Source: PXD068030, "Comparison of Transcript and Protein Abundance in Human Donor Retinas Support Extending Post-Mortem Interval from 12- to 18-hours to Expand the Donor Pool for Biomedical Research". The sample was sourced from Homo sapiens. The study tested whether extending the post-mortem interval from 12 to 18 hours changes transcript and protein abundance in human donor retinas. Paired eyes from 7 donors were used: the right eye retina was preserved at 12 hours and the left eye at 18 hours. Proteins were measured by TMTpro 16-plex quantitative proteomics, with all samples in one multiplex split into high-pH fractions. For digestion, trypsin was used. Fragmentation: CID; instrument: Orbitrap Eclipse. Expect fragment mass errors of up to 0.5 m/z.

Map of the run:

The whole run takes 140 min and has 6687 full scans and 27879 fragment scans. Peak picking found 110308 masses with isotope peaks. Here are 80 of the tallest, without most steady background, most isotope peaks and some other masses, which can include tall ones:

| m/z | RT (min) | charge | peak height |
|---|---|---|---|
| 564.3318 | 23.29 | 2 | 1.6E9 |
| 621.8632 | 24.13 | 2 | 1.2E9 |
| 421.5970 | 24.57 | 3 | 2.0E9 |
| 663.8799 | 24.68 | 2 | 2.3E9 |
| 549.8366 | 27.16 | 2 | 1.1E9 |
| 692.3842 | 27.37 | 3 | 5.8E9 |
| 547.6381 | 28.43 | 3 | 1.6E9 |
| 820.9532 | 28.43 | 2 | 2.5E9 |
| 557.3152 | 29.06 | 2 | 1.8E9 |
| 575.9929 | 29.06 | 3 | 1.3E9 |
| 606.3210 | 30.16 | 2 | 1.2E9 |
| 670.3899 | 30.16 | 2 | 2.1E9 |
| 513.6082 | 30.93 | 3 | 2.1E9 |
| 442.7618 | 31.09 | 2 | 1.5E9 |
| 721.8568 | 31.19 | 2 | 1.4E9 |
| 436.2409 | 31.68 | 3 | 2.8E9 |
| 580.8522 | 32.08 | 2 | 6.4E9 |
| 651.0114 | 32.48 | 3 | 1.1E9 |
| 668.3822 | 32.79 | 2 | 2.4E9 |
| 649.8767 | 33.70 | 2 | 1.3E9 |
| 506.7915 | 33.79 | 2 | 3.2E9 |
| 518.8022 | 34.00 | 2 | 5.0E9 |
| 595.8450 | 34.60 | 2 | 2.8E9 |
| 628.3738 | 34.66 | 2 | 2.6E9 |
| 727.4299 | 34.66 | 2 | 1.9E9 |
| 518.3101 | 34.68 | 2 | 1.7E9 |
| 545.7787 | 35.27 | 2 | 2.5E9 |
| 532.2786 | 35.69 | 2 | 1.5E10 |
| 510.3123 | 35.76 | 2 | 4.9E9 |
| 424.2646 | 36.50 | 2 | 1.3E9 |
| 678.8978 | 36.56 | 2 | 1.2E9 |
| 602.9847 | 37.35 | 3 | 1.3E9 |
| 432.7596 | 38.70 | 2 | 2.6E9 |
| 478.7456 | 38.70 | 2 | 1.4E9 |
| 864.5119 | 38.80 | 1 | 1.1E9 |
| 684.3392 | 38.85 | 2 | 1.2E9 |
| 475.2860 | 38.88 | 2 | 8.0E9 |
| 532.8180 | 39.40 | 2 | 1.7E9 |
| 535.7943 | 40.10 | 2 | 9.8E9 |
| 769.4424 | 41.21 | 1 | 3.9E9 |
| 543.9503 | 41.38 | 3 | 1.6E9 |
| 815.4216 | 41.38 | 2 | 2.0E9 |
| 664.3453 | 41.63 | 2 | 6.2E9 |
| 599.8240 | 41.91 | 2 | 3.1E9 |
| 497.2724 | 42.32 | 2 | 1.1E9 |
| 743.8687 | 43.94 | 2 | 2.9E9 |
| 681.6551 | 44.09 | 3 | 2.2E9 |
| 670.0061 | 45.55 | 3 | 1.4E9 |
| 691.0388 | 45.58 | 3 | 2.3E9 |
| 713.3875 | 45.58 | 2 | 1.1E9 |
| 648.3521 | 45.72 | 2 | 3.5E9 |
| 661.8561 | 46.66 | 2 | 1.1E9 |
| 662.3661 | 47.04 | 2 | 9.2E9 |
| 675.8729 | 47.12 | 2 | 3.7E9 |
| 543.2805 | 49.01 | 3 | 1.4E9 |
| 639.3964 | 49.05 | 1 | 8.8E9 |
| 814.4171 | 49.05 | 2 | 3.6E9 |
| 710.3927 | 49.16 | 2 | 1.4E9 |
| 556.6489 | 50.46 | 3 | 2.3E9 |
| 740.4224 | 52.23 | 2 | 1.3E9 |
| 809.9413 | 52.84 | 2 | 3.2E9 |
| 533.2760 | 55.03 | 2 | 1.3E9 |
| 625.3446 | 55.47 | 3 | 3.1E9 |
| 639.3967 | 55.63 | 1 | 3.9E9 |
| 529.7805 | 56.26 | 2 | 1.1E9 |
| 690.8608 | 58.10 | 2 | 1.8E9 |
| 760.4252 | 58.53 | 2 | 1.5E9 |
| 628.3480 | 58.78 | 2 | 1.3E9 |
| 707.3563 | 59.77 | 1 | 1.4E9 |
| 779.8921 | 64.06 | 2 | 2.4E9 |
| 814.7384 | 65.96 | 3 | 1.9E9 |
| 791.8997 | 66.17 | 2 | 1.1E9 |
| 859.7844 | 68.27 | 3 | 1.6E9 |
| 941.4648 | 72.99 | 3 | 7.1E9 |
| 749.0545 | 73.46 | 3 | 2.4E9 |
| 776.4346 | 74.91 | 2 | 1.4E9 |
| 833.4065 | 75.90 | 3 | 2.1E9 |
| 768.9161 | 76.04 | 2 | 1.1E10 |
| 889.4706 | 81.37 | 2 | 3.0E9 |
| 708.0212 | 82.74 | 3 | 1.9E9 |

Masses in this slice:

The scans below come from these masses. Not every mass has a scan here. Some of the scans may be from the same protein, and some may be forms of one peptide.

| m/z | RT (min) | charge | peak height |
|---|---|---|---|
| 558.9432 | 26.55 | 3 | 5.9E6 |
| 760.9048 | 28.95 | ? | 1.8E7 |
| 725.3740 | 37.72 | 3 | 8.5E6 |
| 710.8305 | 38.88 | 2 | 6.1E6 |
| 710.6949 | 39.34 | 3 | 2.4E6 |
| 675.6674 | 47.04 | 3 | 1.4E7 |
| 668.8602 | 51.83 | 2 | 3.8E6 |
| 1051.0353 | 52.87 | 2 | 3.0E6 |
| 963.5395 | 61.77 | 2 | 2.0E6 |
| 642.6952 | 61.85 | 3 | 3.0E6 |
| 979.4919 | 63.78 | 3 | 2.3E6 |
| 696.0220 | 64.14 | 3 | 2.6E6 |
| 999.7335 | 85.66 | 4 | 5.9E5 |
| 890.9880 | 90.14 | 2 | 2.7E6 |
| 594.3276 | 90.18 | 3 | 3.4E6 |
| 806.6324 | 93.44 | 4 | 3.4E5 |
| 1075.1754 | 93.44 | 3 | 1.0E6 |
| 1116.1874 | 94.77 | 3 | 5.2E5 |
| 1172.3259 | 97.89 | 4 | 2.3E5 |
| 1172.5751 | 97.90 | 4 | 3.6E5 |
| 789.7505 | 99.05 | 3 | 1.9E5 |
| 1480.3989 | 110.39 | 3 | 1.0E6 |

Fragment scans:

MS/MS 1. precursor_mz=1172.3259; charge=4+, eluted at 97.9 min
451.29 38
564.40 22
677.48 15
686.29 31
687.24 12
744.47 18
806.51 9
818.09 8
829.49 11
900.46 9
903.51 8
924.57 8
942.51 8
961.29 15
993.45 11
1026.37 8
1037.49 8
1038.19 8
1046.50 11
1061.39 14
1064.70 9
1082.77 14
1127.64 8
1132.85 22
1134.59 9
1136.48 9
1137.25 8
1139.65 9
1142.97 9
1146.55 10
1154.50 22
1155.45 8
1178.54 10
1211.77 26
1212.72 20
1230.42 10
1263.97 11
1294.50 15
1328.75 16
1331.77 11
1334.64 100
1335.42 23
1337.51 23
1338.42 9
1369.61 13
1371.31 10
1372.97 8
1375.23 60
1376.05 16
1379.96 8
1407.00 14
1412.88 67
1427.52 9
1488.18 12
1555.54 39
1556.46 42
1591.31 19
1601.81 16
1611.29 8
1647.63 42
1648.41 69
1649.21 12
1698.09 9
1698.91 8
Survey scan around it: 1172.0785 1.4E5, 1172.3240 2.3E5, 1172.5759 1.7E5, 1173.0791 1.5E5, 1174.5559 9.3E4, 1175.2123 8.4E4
Assignment: [TMTpro]-EEQLVSFDSHEEWNQMQSQEDEVAITEQDLELIK[TMTpro] as its M+1 isotope - 60% / [TMTpro]-EEQLVSFDSHEEWN[Deamidated]QMQSQEDEVAITEQDLELIK[TMTpro] - 20% / [TMTpro]-EEQLVSFDSHEEWNQ[Deamidated]MQSQEDEVAITEQDLELIK[TMTpro] - 5%
Deamidation and a 13C precursor both add about 1 Da.
From: Syntaxin-12 (STX12, Q86Y82)
Assignments (best match): 451.29 y1 | 564.40 y2 | 677.48 y3 | 806.51 y4 | 903.51 b5 | 1132.85 y17++ | 1211.77 b17++ | 1555.54 b23++ | 1647.63 b25++ | 1698.09 b26++

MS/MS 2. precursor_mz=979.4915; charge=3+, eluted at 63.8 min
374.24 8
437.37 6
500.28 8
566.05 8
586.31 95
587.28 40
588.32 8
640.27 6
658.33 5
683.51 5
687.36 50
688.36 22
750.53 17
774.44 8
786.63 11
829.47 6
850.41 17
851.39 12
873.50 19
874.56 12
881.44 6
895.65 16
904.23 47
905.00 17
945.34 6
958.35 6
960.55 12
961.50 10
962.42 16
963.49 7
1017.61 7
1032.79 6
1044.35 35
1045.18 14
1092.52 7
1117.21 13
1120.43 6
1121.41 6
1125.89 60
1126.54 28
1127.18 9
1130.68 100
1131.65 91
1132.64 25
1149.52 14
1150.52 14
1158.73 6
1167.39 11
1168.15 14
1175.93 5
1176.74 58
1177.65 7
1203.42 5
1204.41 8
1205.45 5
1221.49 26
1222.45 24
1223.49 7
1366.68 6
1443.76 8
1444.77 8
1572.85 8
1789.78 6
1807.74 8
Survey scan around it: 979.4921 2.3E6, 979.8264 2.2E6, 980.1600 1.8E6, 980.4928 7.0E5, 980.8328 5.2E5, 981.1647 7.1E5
Assignment: [TMTpro]-VIQEVSGLPSEGASEGNQYTPDAQR - 99%
From: Actin filament-associated protein 1-like 2 (AFAP1L2, Q8N4X5)
Assignments: 374.24 y3 | 437.37 b5++ | 566.05 b8++ | 586.31 y5 | 587.28 y5 isotope | 640.27 y11++ | 683.51 y12++ | 687.36 y6 | 688.36 y6 isotope | 774.44 b4 | 786.63 b13++ | 850.41 y7 | 851.39 y7 isotope | 873.50 b5 | 874.56 b5 isotope | 904.23 y17++ | 960.55 b6 or y18++ | 1017.61 b7 | 1032.79 y20++ | 1044.35 b18++ | 1092.52 y9 | 1125.89 b19++ | 1130.68 b8 | 1149.52 y10 | 1443.76 b11 | 1444.77 b11 isotope | 1789.78 y17-NH3

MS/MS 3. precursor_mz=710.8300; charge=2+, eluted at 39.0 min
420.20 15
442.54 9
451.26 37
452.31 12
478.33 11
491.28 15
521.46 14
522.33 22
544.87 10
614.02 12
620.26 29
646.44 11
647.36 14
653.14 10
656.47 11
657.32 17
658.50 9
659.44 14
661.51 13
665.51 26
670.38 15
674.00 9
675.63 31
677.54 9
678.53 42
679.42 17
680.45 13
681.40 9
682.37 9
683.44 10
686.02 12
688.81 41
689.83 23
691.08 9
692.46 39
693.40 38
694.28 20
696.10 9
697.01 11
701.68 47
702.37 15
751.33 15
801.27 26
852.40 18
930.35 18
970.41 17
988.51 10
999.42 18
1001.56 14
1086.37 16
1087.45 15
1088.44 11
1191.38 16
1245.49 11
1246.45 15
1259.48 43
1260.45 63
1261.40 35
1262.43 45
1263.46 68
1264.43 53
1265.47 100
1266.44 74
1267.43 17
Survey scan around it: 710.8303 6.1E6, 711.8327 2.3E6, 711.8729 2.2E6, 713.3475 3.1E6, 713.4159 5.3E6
Assignment: [TMTpro]-GEEMTFSC[Carbamidomethyl]R - 90%
From: Neural cell adhesion molecule 2 (NCAM2, O15394)
Assignments: 491.28 b2 | 620.26 b3 | 670.38 y5 | 701.68 precursor-H2O++ | 751.33 b4 | 801.27 y6 | 852.40 b5 | 930.35 y7 | 999.42 b6 | 1086.37 b7 | 1246.45 b8

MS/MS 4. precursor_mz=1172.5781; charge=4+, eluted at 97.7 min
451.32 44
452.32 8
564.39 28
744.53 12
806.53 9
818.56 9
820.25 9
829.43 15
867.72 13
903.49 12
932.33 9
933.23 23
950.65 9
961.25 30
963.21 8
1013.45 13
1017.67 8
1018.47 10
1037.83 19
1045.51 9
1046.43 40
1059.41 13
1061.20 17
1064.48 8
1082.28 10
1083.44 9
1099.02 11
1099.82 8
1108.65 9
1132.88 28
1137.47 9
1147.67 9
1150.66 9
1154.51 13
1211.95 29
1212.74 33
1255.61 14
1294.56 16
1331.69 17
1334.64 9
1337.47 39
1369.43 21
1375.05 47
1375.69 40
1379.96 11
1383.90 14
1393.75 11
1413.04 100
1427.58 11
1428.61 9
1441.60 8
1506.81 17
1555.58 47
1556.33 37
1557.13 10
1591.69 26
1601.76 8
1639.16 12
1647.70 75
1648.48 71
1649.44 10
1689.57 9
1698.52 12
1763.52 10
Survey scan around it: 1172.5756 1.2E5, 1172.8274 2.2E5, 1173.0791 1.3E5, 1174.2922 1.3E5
Assignment: [TMTpro]-EEQLVSFDSHEEWN[Deamidated]QMQSQEDEVAITEQDLELIK[TMTpro] as its M+1 isotope - 75% / [TMTpro]-EEQLVSFDSHEEWNQMQSQEDEVAITEQDLELIK[TMTpro] as its M+2 isotope - 5%
Deamidation and a 13C precursor both add about 1 Da.
From: Syntaxin-12 (STX12, Q86Y82), if the peptide is right
Assignments (best match): 451.32 y1 | 452.32 y1 isotope | 564.39 y2 | 806.53 y4 | 903.49 b5 | 961.25 b13++ | 1017.67 y6-NH3 | 1018.47 b14++ | 1132.88 y17++ | 1137.47 b7 | 1211.95 b17++ | 1255.61 b18++ | 1383.90 y21++ | 1441.60 b21++ | 1555.58 b23++ | 1591.69 b24++ | 1647.70 b25++ | 1698.52 b26++

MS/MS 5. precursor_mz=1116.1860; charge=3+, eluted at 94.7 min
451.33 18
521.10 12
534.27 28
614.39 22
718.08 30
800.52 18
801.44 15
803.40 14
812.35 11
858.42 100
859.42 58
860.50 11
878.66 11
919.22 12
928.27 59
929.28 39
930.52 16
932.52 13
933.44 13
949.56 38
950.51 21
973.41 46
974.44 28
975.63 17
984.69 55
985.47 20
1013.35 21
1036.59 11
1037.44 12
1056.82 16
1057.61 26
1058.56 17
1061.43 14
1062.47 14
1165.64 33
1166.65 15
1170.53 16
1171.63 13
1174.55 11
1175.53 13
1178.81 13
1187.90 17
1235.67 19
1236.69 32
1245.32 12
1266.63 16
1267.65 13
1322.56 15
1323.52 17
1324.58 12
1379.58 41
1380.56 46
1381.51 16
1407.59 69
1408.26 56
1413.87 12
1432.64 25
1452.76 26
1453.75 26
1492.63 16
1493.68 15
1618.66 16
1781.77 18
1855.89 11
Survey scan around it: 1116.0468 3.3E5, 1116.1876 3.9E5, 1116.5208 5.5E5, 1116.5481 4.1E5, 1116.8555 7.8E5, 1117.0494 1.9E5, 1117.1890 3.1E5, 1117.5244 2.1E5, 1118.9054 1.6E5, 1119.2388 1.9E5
Assignment: [TMTpro]-DISETVSETWSTDVLGSDFDPNIDEDR - 99%
From: GTPase-activating protein and VPS9 domain-containing protein 1 (GAPVD1, Q14C86)
Assignments: 534.27 y4 | 858.42 y7 | 859.42 y7 isotope | 878.66 b13++ | 919.22 b14-H2O++ | 928.27 b14++ | 949.56 b6 | 950.51 b6 isotope | 973.41 y8 | 974.44 y8 isotope | 984.69 b15++ | 1013.35 b16++ | 1036.59 b7 | 1056.82 b17++ | 1165.64 b8 | 1166.65 b8 isotope | 1178.81 b19-H2O++ | 1187.90 b19++ | 1235.67 y10 | 1245.32 b20++ | 1266.63 b9 | 1267.65 b9 isotope | 1322.56 y11 | 1379.58 y12 | 1407.59 y25++ or b23++ | 1452.76 b10 | 1453.75 b10 isotope | 1492.63 y13 | 1493.68 y13 isotope

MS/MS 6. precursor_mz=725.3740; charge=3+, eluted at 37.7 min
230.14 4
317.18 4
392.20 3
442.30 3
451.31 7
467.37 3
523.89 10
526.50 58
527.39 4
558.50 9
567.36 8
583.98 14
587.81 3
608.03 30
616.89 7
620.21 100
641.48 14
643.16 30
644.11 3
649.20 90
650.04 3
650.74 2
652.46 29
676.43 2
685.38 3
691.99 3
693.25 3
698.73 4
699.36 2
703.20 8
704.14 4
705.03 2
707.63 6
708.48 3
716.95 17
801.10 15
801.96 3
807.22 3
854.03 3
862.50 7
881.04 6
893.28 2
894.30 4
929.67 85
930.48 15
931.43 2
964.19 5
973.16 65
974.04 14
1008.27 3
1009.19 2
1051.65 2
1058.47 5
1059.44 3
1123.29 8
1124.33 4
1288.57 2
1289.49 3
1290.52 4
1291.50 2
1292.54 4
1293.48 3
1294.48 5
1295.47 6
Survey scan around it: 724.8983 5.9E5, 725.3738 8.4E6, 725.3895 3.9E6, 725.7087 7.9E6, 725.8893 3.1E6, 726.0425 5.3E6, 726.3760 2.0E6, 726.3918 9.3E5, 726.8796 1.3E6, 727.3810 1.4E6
Assignment: TQSPC[Carbamidomethyl]FGDDDPAK[TMTpro]K[TMTpro] - 99%
From: Secernin-1 (SCRN1, Q12765)
Assignments: 230.14 b2 | 317.18 b3 | 451.31 y1 | 526.50 y4++ | 583.98 y5++ | 620.21 y11+++ | 641.48 y6++ | 643.16 y12-H2O+++ | 649.20 y12+++ | 703.20 b6-H2O | 704.14 b6-H2O isotope | 801.10 y9++ | 862.50 b13++ | 881.04 y10++ | 893.28 b8 | 929.67 y11++ | 973.16 y12++ | 1008.27 b9 | 1051.65 y4 | 1123.29 b10 | 1124.33 b10 isotope

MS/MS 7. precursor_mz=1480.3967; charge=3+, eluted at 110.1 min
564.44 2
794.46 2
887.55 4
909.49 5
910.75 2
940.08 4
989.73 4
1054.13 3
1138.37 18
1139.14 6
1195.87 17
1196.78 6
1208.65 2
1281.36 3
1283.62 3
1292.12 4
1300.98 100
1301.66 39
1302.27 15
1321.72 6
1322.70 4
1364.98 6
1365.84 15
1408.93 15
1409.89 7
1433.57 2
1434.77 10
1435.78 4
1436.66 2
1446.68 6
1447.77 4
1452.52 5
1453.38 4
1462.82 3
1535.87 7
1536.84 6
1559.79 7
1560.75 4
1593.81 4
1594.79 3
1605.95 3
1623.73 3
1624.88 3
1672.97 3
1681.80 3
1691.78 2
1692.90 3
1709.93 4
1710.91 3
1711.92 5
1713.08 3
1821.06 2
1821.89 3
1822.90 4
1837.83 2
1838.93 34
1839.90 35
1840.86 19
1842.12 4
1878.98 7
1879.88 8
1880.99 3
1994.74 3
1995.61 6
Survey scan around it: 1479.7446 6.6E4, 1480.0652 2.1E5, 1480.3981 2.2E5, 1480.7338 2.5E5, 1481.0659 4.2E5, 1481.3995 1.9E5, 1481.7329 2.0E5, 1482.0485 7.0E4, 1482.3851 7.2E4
Assignment: [TMTpro]-QGLEAM[Oxidation]EEILTSSEPLDPAEVGDLFYDC[Carbamidomethyl]VDTEIK[TMTpro] as its M+1 isotope - 98%
From: Secernin-1 (SCRN1, Q12765)
Assignments: 564.44 y2 | 794.46 y4 | 909.49 y5 | 940.08 y13++ | 1054.13 y15++ | 1138.37 y17++ | 1195.87 y18++ | 1208.65 b8 | 1283.62 y8 | 1300.98 y20++ | 1321.72 b9 | 1322.70 b9 isotope | 1408.93 y22++ | 1434.77 b10 | 1435.78 b10 isotope | 1446.68 y9 | 1447.77 y9 isotope | 1535.87 b11 | 1536.84 b11 isotope | 1593.81 y10 | 1594.79 y10 isotope | 1692.90 b13-NH3 | 1709.93 b13 | 1710.91 b13 isotope | 1822.90 b30++ | 1838.93 b14 | 1839.90 b14 isotope | 1878.98 y13 | 1879.88 y13 isotope

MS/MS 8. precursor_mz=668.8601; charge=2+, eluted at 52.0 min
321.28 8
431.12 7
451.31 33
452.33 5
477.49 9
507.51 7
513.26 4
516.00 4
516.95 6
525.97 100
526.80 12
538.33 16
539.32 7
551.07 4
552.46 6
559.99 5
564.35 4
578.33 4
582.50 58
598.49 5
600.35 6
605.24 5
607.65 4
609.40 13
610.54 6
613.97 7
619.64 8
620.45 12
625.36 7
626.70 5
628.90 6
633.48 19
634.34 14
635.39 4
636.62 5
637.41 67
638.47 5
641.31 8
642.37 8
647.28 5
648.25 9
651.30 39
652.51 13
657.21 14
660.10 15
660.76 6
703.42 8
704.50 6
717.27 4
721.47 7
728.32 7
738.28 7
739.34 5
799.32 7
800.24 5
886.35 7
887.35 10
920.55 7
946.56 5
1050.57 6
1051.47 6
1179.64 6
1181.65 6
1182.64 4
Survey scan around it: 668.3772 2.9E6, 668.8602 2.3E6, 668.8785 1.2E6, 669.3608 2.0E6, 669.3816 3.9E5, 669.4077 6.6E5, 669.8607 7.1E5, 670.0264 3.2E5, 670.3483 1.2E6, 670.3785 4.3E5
Assignment: [Acetyl]-MLPSQEASK[TMTpro] - 99%
From: LHFPL tetraspan subfamily member 4 protein (LHFPL4, Q7Z7J7)
Assignments: 451.31 y1 | 452.33 y1 isotope | 477.49 y6++ | 525.97 y7++ | 538.33 y2 | 539.32 y2 isotope | 582.50 y8++ | 609.40 y3 | 610.54 y3 isotope | 660.10 precursor-H2O++ | 721.47 y4-NH3 | 728.32 b6 | 799.32 b7 | 800.24 b7 isotope | 886.35 b8 | 1050.57 y7

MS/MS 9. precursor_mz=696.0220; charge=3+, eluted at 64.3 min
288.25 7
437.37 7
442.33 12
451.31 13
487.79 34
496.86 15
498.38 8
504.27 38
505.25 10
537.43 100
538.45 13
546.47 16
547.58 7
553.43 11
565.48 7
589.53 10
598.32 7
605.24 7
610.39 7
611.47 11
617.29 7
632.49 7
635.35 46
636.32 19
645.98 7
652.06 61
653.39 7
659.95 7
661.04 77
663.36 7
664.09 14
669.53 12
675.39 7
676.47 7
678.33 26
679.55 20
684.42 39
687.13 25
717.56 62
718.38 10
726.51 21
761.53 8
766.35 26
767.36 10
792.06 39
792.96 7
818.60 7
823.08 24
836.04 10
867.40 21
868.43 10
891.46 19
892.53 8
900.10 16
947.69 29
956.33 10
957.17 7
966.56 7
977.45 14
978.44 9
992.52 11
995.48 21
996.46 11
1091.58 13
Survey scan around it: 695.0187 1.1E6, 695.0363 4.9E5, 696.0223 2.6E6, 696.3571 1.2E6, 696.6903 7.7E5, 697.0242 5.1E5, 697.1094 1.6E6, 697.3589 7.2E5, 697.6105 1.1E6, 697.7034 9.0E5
Assignment: [TMTpro]-QEESITVQTMMN[Deamidated]TLR - 90%
From: Secernin-1 (SCRN1, Q12765)
Assignments: 288.25 y2 | 498.38 y8++ | 504.27 y4 | 505.25 y4 isotope | 537.43 b7-H2O++ | 546.47 b7++ | 598.32 y10++ | 610.39 b8++ | 617.29 y5-H2O | 635.35 y5 | 636.32 y5 isotope | 645.98 y11-H2O++ | 652.06 b9-H2O++ | 661.04 b9++ | 663.36 a3 | 717.56 b10-H2O++ | 726.51 b10++ | 766.35 y6 | 767.36 y6 isotope | 792.06 b11++ | 867.40 y7 | 868.43 y7 isotope | 891.46 b5 | 892.53 b5 isotope | 900.10 b13++ | 947.69 b14-H2O++ | 956.33 b14++ | 977.45 y8-H2O | 978.44 y8-H2O isotope | 992.52 b6 | 995.48 y8 | 996.46 y8 isotope | 1091.58 b7

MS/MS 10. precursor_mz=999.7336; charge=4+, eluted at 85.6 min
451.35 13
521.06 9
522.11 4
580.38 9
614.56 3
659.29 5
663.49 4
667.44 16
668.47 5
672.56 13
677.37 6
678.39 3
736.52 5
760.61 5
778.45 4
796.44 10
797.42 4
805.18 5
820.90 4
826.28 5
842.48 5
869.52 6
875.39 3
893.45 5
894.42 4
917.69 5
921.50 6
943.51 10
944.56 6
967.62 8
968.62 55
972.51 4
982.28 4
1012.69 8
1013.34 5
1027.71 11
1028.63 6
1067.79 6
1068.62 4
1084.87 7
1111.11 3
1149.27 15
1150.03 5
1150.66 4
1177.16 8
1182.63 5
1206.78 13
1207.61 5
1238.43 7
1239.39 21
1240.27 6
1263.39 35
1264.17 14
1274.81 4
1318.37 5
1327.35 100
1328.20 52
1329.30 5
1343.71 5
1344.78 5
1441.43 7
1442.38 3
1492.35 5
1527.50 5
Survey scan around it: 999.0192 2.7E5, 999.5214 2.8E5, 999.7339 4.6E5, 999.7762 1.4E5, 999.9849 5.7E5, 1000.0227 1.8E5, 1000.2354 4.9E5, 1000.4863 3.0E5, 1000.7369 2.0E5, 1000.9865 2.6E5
Assignment: [TMTpro]-YITEPEM[Oxidation]VFEEHEVNEDIQPMTAFESEK[TMTpro] - 90%
From: G-rich sequence factor 1 (GRSF1, Q12849)
Assignments: 451.35 y1 | 580.38 y2 | 667.44 y3 | 668.47 y3 isotope | 672.56 y9++ | 736.52 y10++ | 778.45 y4-H2O | 796.44 y4 | 797.42 y4 isotope | 943.51 y5 | 944.56 y5 isotope | 1027.71 b14++ | 1149.27 b16++ | 1177.16 y27+++ | 1206.78 b17++ | 1263.39 b18++ | 1327.35 b19++ | 1343.71 y9 | 1344.78 y9 isotope

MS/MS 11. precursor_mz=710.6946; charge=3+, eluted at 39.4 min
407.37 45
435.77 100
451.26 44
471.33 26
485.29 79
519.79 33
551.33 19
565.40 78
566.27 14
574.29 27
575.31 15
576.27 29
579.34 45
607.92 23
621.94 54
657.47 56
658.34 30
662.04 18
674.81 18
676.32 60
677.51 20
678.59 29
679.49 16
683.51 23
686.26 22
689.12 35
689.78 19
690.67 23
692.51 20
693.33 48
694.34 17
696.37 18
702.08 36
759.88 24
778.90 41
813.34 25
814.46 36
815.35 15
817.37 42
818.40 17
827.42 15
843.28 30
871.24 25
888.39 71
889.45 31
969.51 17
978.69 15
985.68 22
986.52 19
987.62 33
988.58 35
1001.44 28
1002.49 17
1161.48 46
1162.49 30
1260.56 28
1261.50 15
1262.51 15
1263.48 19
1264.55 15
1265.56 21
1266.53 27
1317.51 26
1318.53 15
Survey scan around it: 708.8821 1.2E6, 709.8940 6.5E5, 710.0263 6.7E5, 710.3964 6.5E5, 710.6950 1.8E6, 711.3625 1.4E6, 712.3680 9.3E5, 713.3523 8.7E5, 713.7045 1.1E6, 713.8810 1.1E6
Assignment: [TMTpro]-GANEHGVC[Carbamidomethyl]IANEAINTR - 99%
From: Secernin-1 (SCRN1, Q12765)
Assignments: 407.37 b5++ | 565.40 b8++ | 574.29 y5 | 621.94 b9++ | 657.47 b10++ | 676.32 b4 | 677.51 b4 isotope | 686.26 y6-NH3 | 778.90 b12++ | 813.34 b5 | 814.46 b13++ | 817.37 y7 | 818.40 y7 isotope | 871.24 b14++ | 888.39 y8 | 889.45 y8 isotope | 969.51 b7 | 978.69 b16++ | 1001.44 y9 | 1002.49 y9 isotope | 1161.48 y10 | 1162.49 y10 isotope | 1260.56 y11 | 1261.50 y11 isotope | 1317.51 y12 | 1318.53 y12 isotope

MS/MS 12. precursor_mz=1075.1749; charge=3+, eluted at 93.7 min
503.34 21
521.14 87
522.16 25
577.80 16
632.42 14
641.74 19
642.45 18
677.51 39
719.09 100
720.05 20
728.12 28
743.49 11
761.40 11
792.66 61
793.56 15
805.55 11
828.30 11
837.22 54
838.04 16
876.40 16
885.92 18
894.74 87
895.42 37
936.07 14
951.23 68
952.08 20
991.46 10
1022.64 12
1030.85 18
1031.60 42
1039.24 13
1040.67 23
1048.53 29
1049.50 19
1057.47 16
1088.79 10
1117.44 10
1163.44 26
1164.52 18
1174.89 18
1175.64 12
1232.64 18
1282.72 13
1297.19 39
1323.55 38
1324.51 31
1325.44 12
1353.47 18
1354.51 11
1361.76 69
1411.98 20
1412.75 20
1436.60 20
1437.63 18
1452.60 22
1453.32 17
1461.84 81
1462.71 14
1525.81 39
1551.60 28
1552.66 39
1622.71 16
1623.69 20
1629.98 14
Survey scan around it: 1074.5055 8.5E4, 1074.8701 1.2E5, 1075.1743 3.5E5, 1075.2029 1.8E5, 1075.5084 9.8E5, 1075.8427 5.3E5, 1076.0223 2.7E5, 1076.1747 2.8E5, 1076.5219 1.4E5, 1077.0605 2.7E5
Assignment: [TMTpro]-IHQLEDLEATFADLC[Carbamidomethyl]DGDDEETVQR - 99%
From: UPF0489 protein C5orf22 (C5orf22, Q49AR2)
Assignments: 503.34 y4 | 521.14 b6++ | 632.42 y5 | 677.51 b9++ | 719.09 y12++ | 728.12 b10++ | 743.49 y6-H2O | 761.40 y6 | 837.22 b12++ | 876.40 y7 | 894.74 b13++ | 936.07 y16++ | 951.23 b14++ | 991.46 y8 | 1040.67 b6 | 1048.53 y9 | 1049.50 y9 isotope | 1088.79 b16++ | 1117.44 b17++ | 1163.44 y10 | 1164.52 y10 isotope | 1174.89 b18++ | 1282.72 b8 | 1323.55 y11 | 1324.51 y11 isotope | 1411.98 b22++ | 1436.60 y12 | 1437.63 y12 isotope | 1551.60 y13 | 1622.71 y14 | 1623.69 y14 isotope

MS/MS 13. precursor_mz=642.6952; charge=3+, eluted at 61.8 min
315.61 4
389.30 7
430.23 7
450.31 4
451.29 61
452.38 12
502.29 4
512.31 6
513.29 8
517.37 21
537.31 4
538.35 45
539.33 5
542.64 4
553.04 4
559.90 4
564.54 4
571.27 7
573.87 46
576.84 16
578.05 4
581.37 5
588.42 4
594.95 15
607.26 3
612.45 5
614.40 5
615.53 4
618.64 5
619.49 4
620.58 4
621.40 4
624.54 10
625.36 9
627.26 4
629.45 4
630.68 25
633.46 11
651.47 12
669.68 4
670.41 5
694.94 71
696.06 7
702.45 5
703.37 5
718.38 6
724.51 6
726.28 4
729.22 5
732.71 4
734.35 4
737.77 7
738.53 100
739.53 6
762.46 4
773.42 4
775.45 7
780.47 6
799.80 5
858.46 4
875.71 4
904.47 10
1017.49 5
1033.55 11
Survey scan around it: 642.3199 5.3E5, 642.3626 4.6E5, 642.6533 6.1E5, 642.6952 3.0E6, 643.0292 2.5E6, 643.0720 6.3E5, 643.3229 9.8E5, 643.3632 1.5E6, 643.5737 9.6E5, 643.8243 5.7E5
Assignment: [TMTpro]-DNIAGEELELSK[TMTpro] - 99%
From: Protein cordon-bleu (COBL, O75128)
Assignments: 451.29 y1 | 452.38 y1 isotope | 517.37 b7++ or b2-NH3 | 538.35 y2 | 539.33 y2 isotope | 573.87 b8++ | 633.46 y3-H2O | 651.47 y3 | 694.94 b10++ | 718.38 b4 | 738.53 b11++ | 762.46 y4-H2O | 775.45 b5 | 780.47 y4 | 904.47 b6 | 1033.55 b7

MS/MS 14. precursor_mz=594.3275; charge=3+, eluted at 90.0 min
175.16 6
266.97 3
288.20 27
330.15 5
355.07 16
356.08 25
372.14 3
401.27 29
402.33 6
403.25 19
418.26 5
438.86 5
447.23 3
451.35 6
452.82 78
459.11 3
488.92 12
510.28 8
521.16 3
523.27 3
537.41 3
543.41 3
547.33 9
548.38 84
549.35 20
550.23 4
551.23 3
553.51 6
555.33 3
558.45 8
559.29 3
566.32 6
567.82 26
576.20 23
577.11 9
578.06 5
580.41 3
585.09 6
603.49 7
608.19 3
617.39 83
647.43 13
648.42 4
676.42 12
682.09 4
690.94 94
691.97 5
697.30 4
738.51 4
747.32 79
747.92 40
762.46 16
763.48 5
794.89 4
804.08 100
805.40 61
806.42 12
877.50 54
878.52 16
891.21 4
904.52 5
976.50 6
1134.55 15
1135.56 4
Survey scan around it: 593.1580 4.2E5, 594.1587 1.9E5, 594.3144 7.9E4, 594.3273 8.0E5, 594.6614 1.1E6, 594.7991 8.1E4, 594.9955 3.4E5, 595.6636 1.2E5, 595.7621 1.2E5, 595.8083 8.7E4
Assignment: [TMTpro]-LEEEVDDVFLIR - 99%
From: G-rich sequence factor 1 (GRSF1, Q12849)
Assignments: 175.16 y1 | 288.20 y2 | 401.27 y3 | 402.33 y3 isotope | 403.25 b4++ | 418.26 b1 | 452.82 b5++ | 488.92 y8++ | 510.28 b6++ | 547.33 b2 | 548.38 y4 | 549.35 y4 isotope | 553.51 y9++ | 567.82 b7++ | 617.39 b8++ | 647.43 y5 | 676.42 b3 | 690.94 b9++ | 738.51 b10-H2O++ | 747.32 b10++ | 762.46 y6 | 763.48 y6 isotope | 794.89 b11-H2O++ | 804.08 b11++ | 805.40 b4 | 806.42 b4 isotope | 877.50 y7 | 878.52 y7 isotope | 904.52 b5 | 976.50 y8 | 1134.55 b7 | 1135.56 b7 isotope

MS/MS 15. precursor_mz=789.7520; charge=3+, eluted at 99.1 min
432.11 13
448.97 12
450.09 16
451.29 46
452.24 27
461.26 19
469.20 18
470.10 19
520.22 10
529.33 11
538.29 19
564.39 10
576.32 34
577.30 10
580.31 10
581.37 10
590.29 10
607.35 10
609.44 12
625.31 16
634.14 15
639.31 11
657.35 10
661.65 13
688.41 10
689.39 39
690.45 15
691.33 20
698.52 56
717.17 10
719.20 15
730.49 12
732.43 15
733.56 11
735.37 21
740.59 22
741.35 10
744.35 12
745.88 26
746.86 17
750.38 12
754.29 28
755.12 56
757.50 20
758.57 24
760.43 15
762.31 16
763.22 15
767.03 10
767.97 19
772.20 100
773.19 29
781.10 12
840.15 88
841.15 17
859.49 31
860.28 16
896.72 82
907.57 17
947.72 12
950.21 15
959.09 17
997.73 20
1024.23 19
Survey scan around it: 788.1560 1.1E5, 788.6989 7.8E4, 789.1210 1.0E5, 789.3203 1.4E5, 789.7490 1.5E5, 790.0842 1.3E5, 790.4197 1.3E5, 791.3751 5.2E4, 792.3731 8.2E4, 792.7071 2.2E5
Assignment: [TMTpro]-DVAVAFTEEELGLLDSAQR - 90%
From: Zinc finger protein 235 (ZNF235, Q14590)
Assignments: 461.26 y4 | 576.32 y5 | 577.30 y5 isotope | 590.29 b3 | 634.14 b9++ | 689.39 y6 or b4 | 698.52 b10++ | 755.12 b11++ | 760.43 b5 | 840.15 b13++ or y15++ | 859.49 y8 | 896.72 b14++ | 907.57 b6 | 997.73 b16++

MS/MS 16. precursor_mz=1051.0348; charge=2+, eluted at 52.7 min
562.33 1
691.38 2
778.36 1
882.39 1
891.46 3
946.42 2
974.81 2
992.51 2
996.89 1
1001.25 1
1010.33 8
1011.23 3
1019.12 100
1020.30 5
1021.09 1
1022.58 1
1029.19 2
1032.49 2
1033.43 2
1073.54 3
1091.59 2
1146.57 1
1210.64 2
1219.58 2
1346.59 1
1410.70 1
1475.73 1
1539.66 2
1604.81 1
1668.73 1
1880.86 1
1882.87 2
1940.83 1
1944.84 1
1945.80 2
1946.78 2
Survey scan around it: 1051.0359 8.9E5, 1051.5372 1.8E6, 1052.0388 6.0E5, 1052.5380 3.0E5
Assignment: [TMTpro]-QEESITVQTM[Oxidation]MNTLR - 45% / [TMTpro]-QEESITVQTMM[Oxidation]NTLR - 45%
Localization is not certain.
From: Secernin-1 (SCRN1, Q12765)
Assignments (best match): 562.33 b2 | 691.38 b3 | 778.36 b4 | 891.46 b5 | 1010.33 y8 | 1011.23 y8 isotope | 1073.54 b7-H2O | 1210.64 y10

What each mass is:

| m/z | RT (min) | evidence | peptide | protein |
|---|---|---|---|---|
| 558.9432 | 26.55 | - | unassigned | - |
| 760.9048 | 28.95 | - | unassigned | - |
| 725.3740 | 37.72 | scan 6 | TQSPC[Carbamidomethyl]FGDDDPAK[TMTpro]K[TMTpro] | SCRN1 |
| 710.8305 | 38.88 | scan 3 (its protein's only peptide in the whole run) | [TMTpro]-GEEMTFSC[Carbamidomethyl]R | NCAM2 (rests on one peptide) |
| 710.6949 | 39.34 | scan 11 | [TMTpro]-GANEHGVC[Carbamidomethyl]IANEAINTR | SCRN1 |
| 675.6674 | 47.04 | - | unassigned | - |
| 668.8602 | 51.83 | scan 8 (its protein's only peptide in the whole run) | [Acetyl]-MLPSQEASK[TMTpro] | LHFPL4 (rests on one peptide) |
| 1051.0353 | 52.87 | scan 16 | [TMTpro]-QEESITVQTM[Oxidation]MNTLR (site uncertain) | SCRN1 |
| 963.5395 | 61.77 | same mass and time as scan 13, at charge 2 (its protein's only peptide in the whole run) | [TMTpro]-DNIAGEELELSK[TMTpro] | COBL (rests on one peptide) |
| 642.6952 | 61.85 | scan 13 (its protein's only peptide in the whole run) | [TMTpro]-DNIAGEELELSK[TMTpro] | COBL (rests on one peptide) |
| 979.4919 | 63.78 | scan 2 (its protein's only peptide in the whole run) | [TMTpro]-VIQEVSGLPSEGASEGNQYTPDAQR | AFAP1L2 (rests on one peptide) |
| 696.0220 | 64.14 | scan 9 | [TMTpro]-QEESITVQTMMN[Deamidated]TLR | SCRN1 |
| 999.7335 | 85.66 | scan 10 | [TMTpro]-YITEPEM[Oxidation]VFEEHEVNEDIQPMTAFESEK[TMTpro] | GRSF1 |
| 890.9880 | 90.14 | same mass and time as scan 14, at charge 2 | [TMTpro]-LEEEVDDVFLIR | GRSF1 |
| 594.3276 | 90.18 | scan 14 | [TMTpro]-LEEEVDDVFLIR | GRSF1 |
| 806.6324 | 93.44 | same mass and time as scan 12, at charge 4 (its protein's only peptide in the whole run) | [TMTpro]-IHQLEDLEATFADLC[Carbamidomethyl]DGDDEETVQR | C5orf22 (rests on one peptide) |
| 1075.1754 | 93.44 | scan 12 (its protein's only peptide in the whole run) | [TMTpro]-IHQLEDLEATFADLC[Carbamidomethyl]DGDDEETVQR | C5orf22 (rests on one peptide) |
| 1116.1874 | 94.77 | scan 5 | [TMTpro]-DISETVSETWSTDVLGSDFDPNIDEDR | GAPVD1 |
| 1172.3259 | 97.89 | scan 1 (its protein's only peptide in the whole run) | [TMTpro]-EEQLVSFDSHEEWNQMQSQEDEVAITEQDLELIK[TMTpro] as its M+1 isotope (uncertain) | STX12 (rests on one peptide) |
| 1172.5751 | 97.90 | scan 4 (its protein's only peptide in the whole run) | [TMTpro]-EEQLVSFDSHEEWN[Deamidated]QMQSQEDEVAITEQDLELIK[TMTpro] as its M+1 isotope (uncertain) | STX12, if the peptide is right (rests on one peptide) |
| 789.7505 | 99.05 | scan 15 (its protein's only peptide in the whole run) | [TMTpro]-DVAVAFTEEELGLLDSAQR | ZNF235 (rests on one peptide) |
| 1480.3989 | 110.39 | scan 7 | [TMTpro]-QGLEAM[Oxidation]EEILTSSEPLDPAEVGDLFYDC[Carbamidomethyl]VDTEIK[TMTpro] as its M+1 isotope | SCRN1 |

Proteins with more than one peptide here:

- Scans 6, 7, 9, 11 and 16: 4 peptides of Secernin-1 (SCRN1, Q12765). These scans cover residues 82-98, 245-259, 320-333 and 378-411 of its 414 residues.
- Scans 10 and 14: 2 peptides of G-rich sequence factor 1 (GRSF1, Q12849). These scans cover residues 142-153 and 349-376 of its 480 residues.